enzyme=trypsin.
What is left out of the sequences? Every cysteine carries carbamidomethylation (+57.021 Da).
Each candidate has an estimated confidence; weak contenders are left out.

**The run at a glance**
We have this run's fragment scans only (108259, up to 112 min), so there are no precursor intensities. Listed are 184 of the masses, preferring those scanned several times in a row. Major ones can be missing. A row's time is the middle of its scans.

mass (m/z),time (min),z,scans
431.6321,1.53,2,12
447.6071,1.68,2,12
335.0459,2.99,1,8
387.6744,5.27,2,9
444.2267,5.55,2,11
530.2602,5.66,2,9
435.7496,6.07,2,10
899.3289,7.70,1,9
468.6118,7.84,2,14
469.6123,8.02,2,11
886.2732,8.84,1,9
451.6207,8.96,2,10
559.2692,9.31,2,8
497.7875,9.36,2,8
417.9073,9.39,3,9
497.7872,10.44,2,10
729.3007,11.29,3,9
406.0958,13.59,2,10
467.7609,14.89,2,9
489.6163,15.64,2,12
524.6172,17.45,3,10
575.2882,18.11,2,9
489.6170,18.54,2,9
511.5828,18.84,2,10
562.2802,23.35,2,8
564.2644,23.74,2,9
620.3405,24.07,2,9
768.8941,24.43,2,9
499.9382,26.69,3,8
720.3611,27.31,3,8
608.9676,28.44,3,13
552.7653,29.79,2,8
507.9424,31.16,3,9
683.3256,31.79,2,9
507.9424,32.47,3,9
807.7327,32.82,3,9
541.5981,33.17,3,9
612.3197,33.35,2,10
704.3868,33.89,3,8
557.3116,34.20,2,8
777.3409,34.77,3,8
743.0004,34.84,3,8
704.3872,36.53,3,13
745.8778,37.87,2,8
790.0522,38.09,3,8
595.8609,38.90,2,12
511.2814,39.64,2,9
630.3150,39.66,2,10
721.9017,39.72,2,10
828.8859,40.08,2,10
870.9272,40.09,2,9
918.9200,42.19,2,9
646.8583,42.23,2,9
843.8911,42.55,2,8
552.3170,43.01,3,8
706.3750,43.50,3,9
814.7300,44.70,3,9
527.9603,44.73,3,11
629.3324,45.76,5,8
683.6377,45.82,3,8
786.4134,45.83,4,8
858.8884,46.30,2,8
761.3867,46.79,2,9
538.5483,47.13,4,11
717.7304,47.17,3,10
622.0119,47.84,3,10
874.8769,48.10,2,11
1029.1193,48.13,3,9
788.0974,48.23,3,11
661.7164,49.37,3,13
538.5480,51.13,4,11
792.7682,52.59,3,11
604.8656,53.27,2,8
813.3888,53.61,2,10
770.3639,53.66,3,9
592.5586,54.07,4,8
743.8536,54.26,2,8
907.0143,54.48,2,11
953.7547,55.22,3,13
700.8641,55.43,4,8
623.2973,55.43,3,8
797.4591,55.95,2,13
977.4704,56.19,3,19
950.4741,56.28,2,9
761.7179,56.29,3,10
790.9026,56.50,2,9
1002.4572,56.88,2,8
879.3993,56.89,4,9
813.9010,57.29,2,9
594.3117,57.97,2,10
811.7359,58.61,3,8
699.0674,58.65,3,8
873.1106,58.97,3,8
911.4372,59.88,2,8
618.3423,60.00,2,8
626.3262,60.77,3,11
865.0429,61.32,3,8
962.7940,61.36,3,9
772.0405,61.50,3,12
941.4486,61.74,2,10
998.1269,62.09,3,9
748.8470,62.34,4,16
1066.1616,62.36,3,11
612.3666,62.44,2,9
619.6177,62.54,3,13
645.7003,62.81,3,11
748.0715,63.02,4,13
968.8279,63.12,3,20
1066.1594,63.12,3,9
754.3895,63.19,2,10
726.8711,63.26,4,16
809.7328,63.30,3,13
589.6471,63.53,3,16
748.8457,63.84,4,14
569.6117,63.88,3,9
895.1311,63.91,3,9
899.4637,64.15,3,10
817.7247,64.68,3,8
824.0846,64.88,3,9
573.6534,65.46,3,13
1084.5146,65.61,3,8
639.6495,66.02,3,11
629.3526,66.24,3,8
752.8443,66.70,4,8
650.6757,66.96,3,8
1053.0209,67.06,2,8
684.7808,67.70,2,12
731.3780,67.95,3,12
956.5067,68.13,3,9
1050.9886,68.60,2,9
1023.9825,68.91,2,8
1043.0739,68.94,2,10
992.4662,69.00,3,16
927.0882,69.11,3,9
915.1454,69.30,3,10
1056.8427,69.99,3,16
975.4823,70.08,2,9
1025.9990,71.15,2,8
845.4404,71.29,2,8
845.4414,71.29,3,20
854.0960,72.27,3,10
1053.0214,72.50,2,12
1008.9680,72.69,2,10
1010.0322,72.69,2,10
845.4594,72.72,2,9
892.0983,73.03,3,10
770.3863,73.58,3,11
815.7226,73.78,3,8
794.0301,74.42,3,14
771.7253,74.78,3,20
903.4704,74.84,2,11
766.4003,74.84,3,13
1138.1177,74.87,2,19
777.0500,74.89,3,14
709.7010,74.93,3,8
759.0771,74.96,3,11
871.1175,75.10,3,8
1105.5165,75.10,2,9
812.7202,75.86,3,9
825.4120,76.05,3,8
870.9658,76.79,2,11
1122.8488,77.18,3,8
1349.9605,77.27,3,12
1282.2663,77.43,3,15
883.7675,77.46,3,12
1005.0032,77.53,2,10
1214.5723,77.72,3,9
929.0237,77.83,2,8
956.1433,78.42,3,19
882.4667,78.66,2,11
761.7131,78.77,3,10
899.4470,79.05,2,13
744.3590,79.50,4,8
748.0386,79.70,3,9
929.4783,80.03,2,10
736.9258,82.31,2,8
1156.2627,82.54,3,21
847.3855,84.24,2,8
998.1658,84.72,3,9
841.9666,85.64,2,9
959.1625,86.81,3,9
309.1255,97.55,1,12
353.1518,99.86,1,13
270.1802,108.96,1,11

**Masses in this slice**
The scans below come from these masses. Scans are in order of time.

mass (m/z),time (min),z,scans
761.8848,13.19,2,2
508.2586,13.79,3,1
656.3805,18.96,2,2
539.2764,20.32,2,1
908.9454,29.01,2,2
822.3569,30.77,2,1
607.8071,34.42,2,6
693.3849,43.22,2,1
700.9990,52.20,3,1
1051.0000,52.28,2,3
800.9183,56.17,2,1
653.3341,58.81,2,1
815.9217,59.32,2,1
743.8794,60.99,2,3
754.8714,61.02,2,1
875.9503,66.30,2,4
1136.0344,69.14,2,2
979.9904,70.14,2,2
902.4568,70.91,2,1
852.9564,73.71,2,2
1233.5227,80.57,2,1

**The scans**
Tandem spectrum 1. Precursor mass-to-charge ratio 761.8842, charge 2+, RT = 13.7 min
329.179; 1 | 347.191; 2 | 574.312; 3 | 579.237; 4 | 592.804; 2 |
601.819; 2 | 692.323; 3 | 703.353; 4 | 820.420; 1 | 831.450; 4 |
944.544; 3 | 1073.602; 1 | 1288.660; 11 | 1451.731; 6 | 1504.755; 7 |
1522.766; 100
Peaks accounted for: 347.191 [y3], 574.312 [y5], 703.353 [y6], 831.450 [y7], 944.544 [y8], 1073.602 [y9], 1288.660 [y11], 1451.731 [y12], 579.237 [b5], 692.323 [b6], 820.420 [b7], 329.179 [y3-H2O], 592.804 [y10-NH3++], 1522.766 [parent]
Likeliest peptide: AYSQELKEQVEAK
Match confidence: near certain, 99%

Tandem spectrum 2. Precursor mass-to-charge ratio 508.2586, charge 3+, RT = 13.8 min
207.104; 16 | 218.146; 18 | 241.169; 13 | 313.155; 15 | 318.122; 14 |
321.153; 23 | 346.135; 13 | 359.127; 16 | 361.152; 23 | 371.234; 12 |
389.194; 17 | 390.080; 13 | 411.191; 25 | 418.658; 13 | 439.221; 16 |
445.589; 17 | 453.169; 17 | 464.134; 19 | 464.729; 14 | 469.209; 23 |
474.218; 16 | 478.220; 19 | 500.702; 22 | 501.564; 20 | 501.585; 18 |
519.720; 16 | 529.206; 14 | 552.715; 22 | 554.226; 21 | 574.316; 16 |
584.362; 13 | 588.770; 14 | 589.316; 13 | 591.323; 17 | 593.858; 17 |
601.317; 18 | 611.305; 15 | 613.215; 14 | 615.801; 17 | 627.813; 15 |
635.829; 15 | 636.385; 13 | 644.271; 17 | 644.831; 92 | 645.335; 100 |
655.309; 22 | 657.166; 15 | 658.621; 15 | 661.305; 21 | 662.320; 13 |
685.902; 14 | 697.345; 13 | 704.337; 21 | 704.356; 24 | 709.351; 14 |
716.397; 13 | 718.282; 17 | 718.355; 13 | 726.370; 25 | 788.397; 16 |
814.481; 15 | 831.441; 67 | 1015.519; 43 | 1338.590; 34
Peaks accounted for: 218.146 [y2], 574.316 [y5], 831.441 [y7], 601.317 [y10++], 644.831 [y11++], 726.370 [y12++], 635.829 [y11-H2O++], 645.335 [y11++ isotope]
Likeliest peptide: AYSQELKEQVEAK
Match confidence: near certain, 99%

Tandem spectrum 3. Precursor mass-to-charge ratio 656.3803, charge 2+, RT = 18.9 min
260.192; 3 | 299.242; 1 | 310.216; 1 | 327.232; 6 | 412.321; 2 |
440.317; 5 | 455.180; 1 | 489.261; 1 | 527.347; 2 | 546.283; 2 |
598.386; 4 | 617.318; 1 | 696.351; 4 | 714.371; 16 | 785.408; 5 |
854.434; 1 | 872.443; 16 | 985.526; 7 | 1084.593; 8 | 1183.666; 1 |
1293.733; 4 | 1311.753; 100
Peaks accounted for: -
Likeliest peptide: no peptide assigned

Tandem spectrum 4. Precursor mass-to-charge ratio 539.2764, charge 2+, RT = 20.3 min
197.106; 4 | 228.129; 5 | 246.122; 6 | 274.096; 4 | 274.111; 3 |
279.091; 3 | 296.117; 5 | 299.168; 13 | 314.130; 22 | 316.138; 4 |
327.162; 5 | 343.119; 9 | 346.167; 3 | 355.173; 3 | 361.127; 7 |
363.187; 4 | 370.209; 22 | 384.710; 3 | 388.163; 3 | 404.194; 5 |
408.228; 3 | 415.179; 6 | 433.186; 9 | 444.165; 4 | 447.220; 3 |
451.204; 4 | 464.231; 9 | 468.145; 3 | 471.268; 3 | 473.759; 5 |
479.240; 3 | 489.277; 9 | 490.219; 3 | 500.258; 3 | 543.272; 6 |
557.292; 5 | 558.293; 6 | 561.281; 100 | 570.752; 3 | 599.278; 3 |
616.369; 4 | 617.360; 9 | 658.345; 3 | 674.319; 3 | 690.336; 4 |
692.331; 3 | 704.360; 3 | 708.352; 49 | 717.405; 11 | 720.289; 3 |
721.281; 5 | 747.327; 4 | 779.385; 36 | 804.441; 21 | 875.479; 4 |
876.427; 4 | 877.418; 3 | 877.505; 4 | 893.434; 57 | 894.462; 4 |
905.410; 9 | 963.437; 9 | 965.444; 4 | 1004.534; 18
Peaks accounted for: 363.187 [y3], 464.231 [y4], 561.281 [y5], 708.352 [y6], 779.385 [y7], 893.434 [y8], 447.220 [y8++], 299.168 [b3], 370.209 [b4], 346.167 [y3-NH3], 543.272 [y5-H2O], 690.336 [y6-H2O], 876.427 [y8-NH3], 500.258 [b5-NH3], 415.179 [internal-PTDT]
Likeliest peptide: AINAFPTDTK
Match confidence: near certain, 99%

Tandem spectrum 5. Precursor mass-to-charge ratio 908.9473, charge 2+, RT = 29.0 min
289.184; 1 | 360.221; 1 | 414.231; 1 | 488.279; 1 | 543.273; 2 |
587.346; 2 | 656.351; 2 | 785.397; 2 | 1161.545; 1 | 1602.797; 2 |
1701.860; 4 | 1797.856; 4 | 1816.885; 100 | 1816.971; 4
Peaks accounted for: 289.184 [y3], 360.221 [y4], 488.279 [y5], 587.346 [y6], 1602.797 [y15], 1701.860 [y16], 414.231 [b4], 543.273 [b5], 656.351 [b6], 785.397 [b7], 1816.885 [parent]
Likeliest peptide: DVKAELENTDDVQAAAK
Match confidence: near certain, 99%

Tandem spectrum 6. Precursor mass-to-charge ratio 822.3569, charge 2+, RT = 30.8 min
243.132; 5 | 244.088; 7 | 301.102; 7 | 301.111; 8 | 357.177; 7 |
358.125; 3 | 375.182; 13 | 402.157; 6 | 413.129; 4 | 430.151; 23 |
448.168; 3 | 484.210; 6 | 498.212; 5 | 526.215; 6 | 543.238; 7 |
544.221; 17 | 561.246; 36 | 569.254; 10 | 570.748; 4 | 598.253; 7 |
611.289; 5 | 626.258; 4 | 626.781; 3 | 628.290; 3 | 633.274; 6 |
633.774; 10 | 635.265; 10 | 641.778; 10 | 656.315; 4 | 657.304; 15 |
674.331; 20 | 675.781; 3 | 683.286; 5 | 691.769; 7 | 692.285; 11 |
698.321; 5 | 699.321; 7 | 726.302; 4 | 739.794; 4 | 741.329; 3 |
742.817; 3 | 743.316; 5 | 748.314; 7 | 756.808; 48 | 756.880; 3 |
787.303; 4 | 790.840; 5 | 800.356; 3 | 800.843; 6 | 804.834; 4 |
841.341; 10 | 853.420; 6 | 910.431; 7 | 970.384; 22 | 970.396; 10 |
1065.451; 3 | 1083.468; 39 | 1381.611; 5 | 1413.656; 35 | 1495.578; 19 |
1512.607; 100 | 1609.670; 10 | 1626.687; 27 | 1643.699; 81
Peaks accounted for: 375.182 [y3], 561.246 [y5], 674.331 [y6], 1413.656 [y12], 484.210 [b4], 598.253 [b5], 726.302 [b6], 841.341 [b7], 970.384 [b8], 1083.468 [b9], 570.748 [b10++], 635.265 [b11++], 692.285 [b12++], 1512.607 [b13], 756.808 [b13++], 243.132 [y2-H2O], 357.177 [y3-H2O], 543.238 [y5-H2O], 544.221 [y5-NH3], 656.315 [y6-H2O], 657.304 [y6-NH3], 698.321 [y12-H2O++], 1065.451 [b9-H2O], 626.258 [b11-H2O++], 683.286 [b12-H2O++], 1495.578 [b13-NH3], 1643.699 [parent], 301.111 [internal-GEN], 430.151 [internal-GENE], 611.289 [internal-PRNQD]
Likeliest peptide: DDPRNQDEIGENEL
Match confidence: near certain, 99%

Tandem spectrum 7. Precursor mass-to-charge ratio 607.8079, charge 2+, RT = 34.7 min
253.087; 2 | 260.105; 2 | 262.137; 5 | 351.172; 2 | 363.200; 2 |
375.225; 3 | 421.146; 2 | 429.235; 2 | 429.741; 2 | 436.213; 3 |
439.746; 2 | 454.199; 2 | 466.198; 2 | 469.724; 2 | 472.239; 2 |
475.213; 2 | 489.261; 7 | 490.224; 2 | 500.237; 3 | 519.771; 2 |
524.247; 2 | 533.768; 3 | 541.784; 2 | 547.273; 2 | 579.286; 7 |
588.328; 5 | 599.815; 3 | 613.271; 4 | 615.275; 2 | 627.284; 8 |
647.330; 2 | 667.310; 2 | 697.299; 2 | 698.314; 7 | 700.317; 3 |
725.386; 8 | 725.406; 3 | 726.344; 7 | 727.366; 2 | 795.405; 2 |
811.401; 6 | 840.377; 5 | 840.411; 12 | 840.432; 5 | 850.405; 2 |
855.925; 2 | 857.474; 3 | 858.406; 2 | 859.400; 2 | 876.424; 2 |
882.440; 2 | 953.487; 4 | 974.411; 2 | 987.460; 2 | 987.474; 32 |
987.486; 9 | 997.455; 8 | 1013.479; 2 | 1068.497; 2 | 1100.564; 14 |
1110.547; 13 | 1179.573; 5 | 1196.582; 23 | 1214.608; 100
Peaks accounted for: 262.137 [y2], 375.225 [y3], 489.261 [y4], 588.328 [y5], 725.386 [y6], 363.200 [y6++], 840.411 [y7], 987.486 [y8], 1100.564 [y9], 490.224 [b4], 627.284 [b5], 726.344 [b6], 840.377 [b7], 953.487 [b8], 1068.497 [b9], 472.239 [y4-NH3], 541.784 [y9-H2O++], 1214.608 [parent], 351.172 [internal-HVN], 466.198 [internal-DHVN]
Likeliest peptide: NLFDHVNIDK
Match confidence: near certain, 99%

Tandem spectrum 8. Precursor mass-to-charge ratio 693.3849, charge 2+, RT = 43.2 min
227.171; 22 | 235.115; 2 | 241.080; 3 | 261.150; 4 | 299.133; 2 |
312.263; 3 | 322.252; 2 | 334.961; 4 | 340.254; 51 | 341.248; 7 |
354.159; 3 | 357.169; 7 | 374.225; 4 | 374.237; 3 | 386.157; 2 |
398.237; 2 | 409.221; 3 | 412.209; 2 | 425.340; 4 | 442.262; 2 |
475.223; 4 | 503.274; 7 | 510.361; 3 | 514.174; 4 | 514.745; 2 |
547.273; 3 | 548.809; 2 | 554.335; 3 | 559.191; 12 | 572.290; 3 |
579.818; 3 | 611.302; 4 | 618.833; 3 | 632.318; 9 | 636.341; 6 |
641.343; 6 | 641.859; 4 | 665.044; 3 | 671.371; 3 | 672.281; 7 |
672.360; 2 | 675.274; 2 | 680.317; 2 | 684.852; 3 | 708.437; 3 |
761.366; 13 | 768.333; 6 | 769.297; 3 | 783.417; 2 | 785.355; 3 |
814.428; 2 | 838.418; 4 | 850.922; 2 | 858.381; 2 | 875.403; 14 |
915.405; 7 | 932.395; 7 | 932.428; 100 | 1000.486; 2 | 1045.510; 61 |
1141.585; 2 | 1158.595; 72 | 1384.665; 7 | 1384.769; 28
Peaks accounted for: 261.150 [y2], 374.237 [y3], 503.274 [y4], 632.318 [y5], 761.366 [y6], 875.403 [y7], 932.428 [y8], 1045.510 [y9], 1158.595 [y10], 636.341 [y11++], 227.171 [b2], 340.254 [b3], 510.361 [b5], 858.381 [y7-NH3], 915.405 [y8-NH3], 514.745 [y9-NH3++], 1141.585 [y10-NH3], 322.252 [b3-H2O], 312.263 [a3], 398.237 [internal-LIGN]
Likeliest peptide: IILIGNEEEINK with an M+1 precursor
Match confidence: near certain, 99%

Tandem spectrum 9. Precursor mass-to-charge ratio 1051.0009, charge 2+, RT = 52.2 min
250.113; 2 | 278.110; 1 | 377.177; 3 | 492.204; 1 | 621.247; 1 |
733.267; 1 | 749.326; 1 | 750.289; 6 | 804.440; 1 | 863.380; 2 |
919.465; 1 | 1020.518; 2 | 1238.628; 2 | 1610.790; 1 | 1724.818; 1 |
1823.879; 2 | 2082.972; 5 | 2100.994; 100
Peaks accounted for: 804.440 [y7], 919.465 [y8], 1020.518 [y9], 1238.628 [y11], 1724.818 [y15], 1823.879 [y16], 278.110 [b2], 377.177 [b3], 492.204 [b4], 621.247 [b5], 750.289 [b6], 863.380 [b7], 733.267 [b6-NH3], 250.113 [a2], 2100.994 [parent]
Likeliest peptide: NYVDEEIFATDDTVDKVK
Match confidence: near certain, 99%

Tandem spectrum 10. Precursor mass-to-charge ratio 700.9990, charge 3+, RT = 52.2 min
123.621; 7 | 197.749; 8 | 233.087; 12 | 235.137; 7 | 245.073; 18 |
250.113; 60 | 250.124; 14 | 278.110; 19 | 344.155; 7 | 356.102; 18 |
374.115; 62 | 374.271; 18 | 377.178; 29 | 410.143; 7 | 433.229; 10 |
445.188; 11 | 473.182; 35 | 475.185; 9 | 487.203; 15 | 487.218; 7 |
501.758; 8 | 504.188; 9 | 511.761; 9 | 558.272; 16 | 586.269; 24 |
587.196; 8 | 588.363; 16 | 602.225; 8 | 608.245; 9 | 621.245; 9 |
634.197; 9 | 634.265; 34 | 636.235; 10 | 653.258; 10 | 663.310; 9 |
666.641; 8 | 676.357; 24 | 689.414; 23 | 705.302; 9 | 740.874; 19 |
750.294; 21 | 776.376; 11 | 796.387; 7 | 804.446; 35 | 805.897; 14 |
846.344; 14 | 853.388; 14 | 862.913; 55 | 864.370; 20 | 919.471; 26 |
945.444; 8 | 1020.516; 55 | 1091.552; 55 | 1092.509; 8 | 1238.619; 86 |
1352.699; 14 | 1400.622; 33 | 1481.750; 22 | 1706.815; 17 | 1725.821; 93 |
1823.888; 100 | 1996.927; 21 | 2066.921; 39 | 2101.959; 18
The same neutral mass as scan 9, at another charge and at about the same time. Shared peaks include that scan's b3, b5, b6, y7, y8, y9, y11 and y16.
Peaks accounted for: 374.271 [y3], 588.363 [y5], 689.414 [y6], 804.446 [y7], 919.471 [y8], 1020.516 [y9], 1091.552 [y10], 1238.619 [y11], 676.357 [y12++], 740.874 [y13++], 862.913 [y15++], 1823.888 [y16], 278.110 [b2], 377.178 [b3], 621.245 [b5], 750.294 [b6], 501.758 [y9-H2O++], 796.387 [y14-H2O++], 1706.815 [y15-H2O], 475.185 [b4-NH3], 846.344 [b7-NH3], 250.113 [a2], 374.115 [internal-DEE], 473.182 [internal-VDEE], 487.203 [internal-DEEI]
Likeliest peptide: NYVDEEIFATDDTVDKVK
Match confidence: near certain, 99%

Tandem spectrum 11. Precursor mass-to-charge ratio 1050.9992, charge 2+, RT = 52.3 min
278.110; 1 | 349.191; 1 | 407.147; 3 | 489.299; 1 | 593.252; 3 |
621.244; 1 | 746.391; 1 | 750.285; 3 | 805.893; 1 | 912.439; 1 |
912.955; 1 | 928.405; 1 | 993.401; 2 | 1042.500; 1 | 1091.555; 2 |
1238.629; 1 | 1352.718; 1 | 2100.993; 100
Same precursor as scan 9 and at about the same time. Shared peaks include scan 9's b2, b5, b6 and y11.
Peaks accounted for: 489.299 [y4], 1091.555 [y10], 1238.629 [y11], 912.439 [y16++], 278.110 [b2], 621.244 [b5], 750.285 [b6], 928.405 [b16++], 993.401 [b8-NH3], 593.252 [a5]
Likeliest peptide: NYVDEEIFATDDTVDKVK
Match confidence: very likely, 90%

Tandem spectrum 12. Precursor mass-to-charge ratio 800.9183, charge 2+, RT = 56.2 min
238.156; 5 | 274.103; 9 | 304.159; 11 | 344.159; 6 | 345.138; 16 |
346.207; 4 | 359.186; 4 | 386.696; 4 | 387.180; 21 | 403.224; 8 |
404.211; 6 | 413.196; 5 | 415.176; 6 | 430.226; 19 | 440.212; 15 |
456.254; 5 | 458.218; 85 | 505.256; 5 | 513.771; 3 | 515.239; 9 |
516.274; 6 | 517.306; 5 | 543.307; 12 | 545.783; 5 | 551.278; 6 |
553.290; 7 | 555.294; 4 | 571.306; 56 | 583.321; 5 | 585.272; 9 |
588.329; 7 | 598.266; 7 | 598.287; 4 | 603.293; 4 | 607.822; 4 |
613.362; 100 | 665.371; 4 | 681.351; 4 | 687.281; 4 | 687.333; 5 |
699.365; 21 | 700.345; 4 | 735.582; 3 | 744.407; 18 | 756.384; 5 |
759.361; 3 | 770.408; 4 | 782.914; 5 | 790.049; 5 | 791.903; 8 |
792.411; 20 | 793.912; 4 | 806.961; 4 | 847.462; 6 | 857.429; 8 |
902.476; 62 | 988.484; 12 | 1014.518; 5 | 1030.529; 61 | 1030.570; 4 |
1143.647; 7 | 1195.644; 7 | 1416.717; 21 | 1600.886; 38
Peaks accounted for: 304.159 [y2], 403.224 [y3], 613.362 [y5], 744.407 [y6], 902.476 [y8], 1030.529 [y9], 607.822 [y11++], 1416.717 [y13], 387.180 [b4], 458.218 [b5], 571.306 [b6], 699.365 [b7], 857.429 [b9], 988.484 [b10], 700.345 [y13-NH3++], 756.384 [y14-H2O++], 440.212 [b5-H2O], 553.290 [b6-H2O], 681.351 [b7-H2O], 430.226 [a5], 543.307 [a6], 791.903 [parent-H2O++], 792.411 [parent-NH3++], 274.103 [internal-SDA]
Likeliest peptide: AISDAIQTGMPLVER
Match confidence: near certain, 98%

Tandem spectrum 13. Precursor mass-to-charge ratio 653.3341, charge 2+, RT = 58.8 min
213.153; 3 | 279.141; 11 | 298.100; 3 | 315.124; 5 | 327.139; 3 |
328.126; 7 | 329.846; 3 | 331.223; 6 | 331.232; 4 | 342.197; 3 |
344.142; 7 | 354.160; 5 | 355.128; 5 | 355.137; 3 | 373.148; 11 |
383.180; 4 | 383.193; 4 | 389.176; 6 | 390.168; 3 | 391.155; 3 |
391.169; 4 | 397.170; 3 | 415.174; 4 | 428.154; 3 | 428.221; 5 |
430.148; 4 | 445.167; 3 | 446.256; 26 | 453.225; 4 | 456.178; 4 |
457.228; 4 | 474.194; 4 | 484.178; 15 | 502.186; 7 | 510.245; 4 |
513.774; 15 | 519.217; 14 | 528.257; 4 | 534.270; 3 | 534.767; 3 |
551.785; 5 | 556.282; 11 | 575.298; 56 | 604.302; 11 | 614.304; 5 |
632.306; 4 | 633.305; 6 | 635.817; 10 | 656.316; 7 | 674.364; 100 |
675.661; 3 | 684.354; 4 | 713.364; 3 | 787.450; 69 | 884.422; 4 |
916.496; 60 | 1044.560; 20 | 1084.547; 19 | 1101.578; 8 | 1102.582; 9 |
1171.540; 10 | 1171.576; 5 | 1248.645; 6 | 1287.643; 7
Peaks accounted for: 331.232 [y3], 787.450 [y7], 916.496 [y8], 1044.560 [y9], 1101.578 [y10], 1248.645 [y11], 519.217 [b5], 513.774 [y9-H2O++], 1084.547 [y10-NH3], 373.148 [b4-NH3], 502.186 [b5-NH3], 457.228 [internal-EVVE], 1102.582 [y10 isotope]
Likeliest peptide: GFGQEVVEELAK
Match confidence: very likely, 90%

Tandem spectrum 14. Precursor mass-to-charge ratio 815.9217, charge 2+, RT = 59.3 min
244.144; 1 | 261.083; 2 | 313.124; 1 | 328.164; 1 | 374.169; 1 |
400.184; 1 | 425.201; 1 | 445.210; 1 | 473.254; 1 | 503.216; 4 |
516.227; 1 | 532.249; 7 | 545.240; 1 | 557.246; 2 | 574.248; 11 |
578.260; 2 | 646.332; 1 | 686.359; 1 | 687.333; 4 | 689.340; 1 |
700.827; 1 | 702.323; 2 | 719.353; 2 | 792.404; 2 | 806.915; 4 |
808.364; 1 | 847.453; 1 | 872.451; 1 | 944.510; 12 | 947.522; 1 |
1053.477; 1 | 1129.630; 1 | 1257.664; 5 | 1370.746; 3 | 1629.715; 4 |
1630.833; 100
Peaks accounted for: 719.353 [y5], 847.453 [y6], 944.510 [y7], 1257.664 [y10], 1370.746 [y11], 261.083 [b2], 374.169 [b3], 503.216 [b4], 574.248 [b5], 687.333 [b6], 702.323 [y5-NH3], 806.915 [parent-H2O++], 1630.833 [parent], 445.210 [internal-MIEA]
Likeliest peptide: EMIEAIPKPNFWR
Match confidence: near certain, 99%

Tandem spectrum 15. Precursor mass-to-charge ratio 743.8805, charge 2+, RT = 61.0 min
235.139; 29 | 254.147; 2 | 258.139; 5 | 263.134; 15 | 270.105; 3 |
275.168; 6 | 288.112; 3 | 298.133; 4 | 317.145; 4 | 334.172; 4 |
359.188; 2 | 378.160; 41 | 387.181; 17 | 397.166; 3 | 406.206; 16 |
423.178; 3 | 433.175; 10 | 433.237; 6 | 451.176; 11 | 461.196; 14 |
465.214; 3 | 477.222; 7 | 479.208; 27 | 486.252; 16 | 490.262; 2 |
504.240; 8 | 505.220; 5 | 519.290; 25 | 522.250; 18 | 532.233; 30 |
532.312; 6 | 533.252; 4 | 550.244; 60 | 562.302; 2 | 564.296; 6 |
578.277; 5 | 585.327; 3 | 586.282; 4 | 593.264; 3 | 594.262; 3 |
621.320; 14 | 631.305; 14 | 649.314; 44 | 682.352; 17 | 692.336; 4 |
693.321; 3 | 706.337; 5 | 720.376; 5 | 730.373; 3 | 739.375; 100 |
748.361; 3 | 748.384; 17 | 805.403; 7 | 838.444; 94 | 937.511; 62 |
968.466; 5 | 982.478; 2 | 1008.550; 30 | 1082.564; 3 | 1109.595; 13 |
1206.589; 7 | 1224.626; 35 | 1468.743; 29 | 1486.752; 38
Peaks accounted for: 275.168 [y2], 406.206 [y3], 519.290 [y4], 682.352 [y5], 739.375 [y6], 838.444 [y7], 937.511 [y8], 1008.550 [y9], 1109.595 [y10], 1224.626 [y11], 263.134 [b2], 378.160 [b3], 479.208 [b4], 550.244 [b5], 649.314 [b6], 748.384 [b7], 805.403 [b8], 968.466 [b9], 258.139 [y2-NH3], 1206.589 [y11-H2O], 461.196 [b4-H2O], 532.233 [b5-H2O], 631.305 [b6-H2O], 730.373 [b7-H2O], 235.139 [a2], 522.250 [a5], 621.320 [a6], 1486.752 [parent], 334.172 [internal-GYL], 465.214 [internal-GYLM]
Likeliest peptide: YVDTAVVGYLMQK
Match confidence: near certain, 99%

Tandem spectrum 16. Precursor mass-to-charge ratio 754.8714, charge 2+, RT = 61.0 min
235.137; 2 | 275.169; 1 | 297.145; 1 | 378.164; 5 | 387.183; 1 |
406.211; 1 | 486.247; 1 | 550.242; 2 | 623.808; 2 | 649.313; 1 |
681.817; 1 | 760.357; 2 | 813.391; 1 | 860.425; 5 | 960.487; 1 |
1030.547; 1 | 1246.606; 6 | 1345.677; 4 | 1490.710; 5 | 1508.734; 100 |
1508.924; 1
Peaks accounted for: -
Likeliest peptide: no peptide assigned

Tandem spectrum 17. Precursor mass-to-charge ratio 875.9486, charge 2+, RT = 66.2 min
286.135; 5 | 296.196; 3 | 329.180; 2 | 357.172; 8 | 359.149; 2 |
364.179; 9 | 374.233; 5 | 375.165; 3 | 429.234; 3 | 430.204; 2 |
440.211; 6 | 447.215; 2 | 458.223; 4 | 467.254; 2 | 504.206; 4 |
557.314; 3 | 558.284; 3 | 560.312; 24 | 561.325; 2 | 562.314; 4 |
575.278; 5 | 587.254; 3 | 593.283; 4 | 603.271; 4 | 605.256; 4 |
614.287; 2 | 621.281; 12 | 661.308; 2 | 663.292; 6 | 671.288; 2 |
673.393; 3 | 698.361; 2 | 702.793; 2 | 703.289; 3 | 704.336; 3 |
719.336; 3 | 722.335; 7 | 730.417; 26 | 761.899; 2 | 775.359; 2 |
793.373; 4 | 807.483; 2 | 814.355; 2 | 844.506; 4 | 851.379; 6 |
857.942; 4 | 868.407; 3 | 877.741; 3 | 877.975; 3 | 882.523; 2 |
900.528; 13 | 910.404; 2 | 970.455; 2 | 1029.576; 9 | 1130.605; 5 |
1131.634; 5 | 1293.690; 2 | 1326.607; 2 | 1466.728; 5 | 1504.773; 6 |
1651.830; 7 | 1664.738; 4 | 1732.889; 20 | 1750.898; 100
Peaks accounted for: 374.233 [y3], 560.312 [y4], 673.393 [y5], 730.417 [y6], 900.528 [y8], 1029.576 [y9], 1130.605 [y10], 1293.690 [y11], 761.899 [y14++], 1651.830 [y15], 286.135 [b3], 357.172 [b4], 458.223 [b5], 621.281 [b6], 722.335 [b7], 851.379 [b8], 1504.773 [y14-H2O], 440.211 [b5-H2O], 603.271 [b6-H2O], 704.336 [b7-H2O], 329.180 [a4], 1750.898 [parent]
Likeliest peptide: VEGATYTEGLGIWNIK
Match confidence: near certain, 99%

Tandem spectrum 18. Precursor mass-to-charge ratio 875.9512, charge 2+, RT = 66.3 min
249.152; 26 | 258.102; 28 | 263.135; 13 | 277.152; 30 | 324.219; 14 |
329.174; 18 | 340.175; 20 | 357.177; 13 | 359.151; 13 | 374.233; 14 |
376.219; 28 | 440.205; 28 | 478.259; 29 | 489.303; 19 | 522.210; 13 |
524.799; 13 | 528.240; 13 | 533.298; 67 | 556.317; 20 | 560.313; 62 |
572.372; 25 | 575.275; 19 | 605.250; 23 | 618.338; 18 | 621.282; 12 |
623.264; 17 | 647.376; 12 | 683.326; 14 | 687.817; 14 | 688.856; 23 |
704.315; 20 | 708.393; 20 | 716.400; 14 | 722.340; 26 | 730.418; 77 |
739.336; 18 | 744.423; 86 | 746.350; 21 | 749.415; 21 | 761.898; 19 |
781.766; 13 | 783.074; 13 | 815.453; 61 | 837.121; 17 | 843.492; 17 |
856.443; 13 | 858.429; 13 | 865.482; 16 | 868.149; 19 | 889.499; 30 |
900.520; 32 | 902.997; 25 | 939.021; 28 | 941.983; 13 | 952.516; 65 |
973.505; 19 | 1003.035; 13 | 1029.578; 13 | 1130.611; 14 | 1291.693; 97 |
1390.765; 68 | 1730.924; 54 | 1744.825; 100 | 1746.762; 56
The same precursor as scan 17 and at about the same time. Recurring here: scan 17's b7, y3, y4, y6, y8, y9, y10 and y14++.
Peaks accounted for: 374.233 [y3], 560.313 [y4], 730.418 [y6], 843.492 [y7], 900.520 [y8], 1029.578 [y9], 1130.611 [y10], 761.898 [y14++], 357.177 [b4], 621.282 [b6], 722.340 [b7], 688.856 [y12-H2O++], 440.205 [b5-H2O], 704.315 [b7-H2O], 359.151 [internal-EGAT]
Likeliest peptide: VEGATYTEGLGIWNIK
Match confidence: near certain, 99%

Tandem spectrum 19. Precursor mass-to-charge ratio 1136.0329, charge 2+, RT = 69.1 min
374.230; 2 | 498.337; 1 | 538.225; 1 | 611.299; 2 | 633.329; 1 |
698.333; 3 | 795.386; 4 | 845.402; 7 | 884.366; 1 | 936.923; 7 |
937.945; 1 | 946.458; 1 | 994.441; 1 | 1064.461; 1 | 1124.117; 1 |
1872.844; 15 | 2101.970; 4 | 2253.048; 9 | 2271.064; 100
Peaks accounted for: -
Likeliest peptide: not identified

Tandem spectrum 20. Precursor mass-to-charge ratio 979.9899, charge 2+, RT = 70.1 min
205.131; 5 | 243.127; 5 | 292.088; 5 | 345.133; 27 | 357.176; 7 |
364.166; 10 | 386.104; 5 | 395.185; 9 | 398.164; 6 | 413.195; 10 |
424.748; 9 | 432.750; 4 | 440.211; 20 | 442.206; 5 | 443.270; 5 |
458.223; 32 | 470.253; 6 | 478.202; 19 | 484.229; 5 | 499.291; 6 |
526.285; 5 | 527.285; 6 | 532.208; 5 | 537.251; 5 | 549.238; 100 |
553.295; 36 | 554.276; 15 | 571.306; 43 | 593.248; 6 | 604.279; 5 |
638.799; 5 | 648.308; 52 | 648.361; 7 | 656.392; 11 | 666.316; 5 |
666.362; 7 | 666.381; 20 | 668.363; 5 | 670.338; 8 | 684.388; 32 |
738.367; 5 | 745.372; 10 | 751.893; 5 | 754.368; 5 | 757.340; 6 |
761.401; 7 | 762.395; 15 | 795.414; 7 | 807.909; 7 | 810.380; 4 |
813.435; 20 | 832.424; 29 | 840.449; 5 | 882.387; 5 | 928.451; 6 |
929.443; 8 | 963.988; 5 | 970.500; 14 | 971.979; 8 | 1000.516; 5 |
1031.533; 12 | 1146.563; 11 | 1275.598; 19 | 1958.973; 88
Peaks accounted for: 648.308 [y6], 761.401 [y7], 1146.563 [y11], 813.435 [b8], 795.414 [b8-H2O]
Likeliest peptide: SPLSDSILGEQALAVTDDK
Match confidence: long shot, 30%

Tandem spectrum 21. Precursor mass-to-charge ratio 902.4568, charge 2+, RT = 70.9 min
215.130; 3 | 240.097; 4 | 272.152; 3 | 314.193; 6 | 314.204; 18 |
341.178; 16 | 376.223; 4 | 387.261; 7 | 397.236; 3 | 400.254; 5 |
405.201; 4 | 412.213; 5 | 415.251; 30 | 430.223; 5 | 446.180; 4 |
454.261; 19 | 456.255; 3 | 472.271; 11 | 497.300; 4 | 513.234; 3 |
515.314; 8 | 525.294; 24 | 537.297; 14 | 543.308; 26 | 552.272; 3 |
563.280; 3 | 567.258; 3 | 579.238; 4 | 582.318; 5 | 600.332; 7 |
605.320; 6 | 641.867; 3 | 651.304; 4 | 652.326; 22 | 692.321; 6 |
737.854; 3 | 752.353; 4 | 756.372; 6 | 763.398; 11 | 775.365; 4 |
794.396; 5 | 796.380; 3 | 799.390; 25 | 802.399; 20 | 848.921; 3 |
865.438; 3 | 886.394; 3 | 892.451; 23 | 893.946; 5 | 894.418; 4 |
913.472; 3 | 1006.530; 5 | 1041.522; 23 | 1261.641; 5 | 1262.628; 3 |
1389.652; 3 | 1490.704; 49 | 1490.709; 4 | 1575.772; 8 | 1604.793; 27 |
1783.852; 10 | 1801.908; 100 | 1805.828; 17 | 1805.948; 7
Peaks accounted for: 537.297 [y4], 652.326 [y5], 799.390 [y6], 1041.522 [y8], 1389.652 [y12], 1490.709 [y13], 802.399 [y14++], 314.204 [b3], 415.251 [b4], 472.271 [b5], 543.308 [b6], 600.332 [b7], 763.398 [b8], 892.451 [b9], 397.236 [b4-H2O], 454.261 [b5-H2O], 525.294 [b6-H2O], 582.318 [b7-H2O], 515.314 [a6], 893.946 [parent-NH3++]
Likeliest peptide: SIITGAGYELFDYQVK
Match confidence: near certain, 99%

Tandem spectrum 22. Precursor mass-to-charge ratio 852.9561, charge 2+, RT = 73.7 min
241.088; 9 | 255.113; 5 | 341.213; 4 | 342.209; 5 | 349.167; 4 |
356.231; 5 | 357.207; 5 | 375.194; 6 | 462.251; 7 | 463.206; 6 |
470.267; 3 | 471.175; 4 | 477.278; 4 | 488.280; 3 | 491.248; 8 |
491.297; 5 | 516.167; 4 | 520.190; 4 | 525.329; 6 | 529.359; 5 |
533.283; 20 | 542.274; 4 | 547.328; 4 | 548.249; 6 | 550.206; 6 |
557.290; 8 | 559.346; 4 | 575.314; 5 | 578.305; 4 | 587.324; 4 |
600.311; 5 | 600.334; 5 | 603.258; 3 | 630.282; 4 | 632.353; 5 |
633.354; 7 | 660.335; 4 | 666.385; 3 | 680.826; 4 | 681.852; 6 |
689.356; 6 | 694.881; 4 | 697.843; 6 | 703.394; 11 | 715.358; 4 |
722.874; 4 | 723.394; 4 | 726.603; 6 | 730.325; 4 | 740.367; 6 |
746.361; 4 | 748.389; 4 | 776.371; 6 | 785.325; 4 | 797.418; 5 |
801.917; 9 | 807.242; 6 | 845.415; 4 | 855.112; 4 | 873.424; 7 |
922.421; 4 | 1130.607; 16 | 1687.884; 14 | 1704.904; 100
Peaks accounted for: 349.167 [y3], 462.251 [y4], 533.283 [y5], 632.353 [y6], 703.394 [y7], 1130.607 [y11], 722.874 [y15++], 375.194 [b4], 488.280 [b5], 575.314 [b6], 689.356 [b7], 557.290 [y11-NH3++], 600.311 [y12-H2O++], 470.267 [b5-H2O], 1704.904 [parent]
Likeliest peptide: LFGGISNEAIAVALSDK
Match confidence: near certain, 99%

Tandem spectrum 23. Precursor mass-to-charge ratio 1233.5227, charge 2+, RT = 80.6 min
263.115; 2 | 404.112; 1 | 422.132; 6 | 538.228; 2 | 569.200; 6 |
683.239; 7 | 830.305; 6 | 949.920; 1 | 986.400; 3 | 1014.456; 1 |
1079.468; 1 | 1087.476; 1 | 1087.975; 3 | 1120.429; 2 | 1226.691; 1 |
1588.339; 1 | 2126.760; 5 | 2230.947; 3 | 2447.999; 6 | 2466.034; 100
Peaks accounted for: -
Likeliest peptide: unidentified

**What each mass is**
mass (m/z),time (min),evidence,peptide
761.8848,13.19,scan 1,AYSQELKEQVEAK
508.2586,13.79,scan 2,AYSQELKEQVEAK
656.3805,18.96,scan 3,unassigned
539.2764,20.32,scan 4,AINAFPTDTK
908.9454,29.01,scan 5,DVKAELENTDDVQAAAK
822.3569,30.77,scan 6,DDPRNQDEIGENEL
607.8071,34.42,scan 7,NLFDHVNIDK
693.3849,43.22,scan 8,IILIGNEEEINK with an M+1 precursor
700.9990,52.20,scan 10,NYVDEEIFATDDTVDKVK
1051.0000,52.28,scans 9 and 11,NYVDEEIFATDDTVDKVK
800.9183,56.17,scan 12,AISDAIQTGMPLVER
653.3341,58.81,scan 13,GFGQEVVEELAK
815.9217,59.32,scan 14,EMIEAIPKPNFWR
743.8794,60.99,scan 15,YVDTAVVGYLMQK
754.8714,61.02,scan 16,unassigned
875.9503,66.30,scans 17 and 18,VEGATYTEGLGIWNIK
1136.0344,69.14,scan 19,unassigned
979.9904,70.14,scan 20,SPLSDSILGEQALAVTDDK (only a guess)
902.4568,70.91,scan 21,SIITGAGYELFDYQVK
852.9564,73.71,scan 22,LFGGISNEAIAVALSDK
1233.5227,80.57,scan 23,unassigned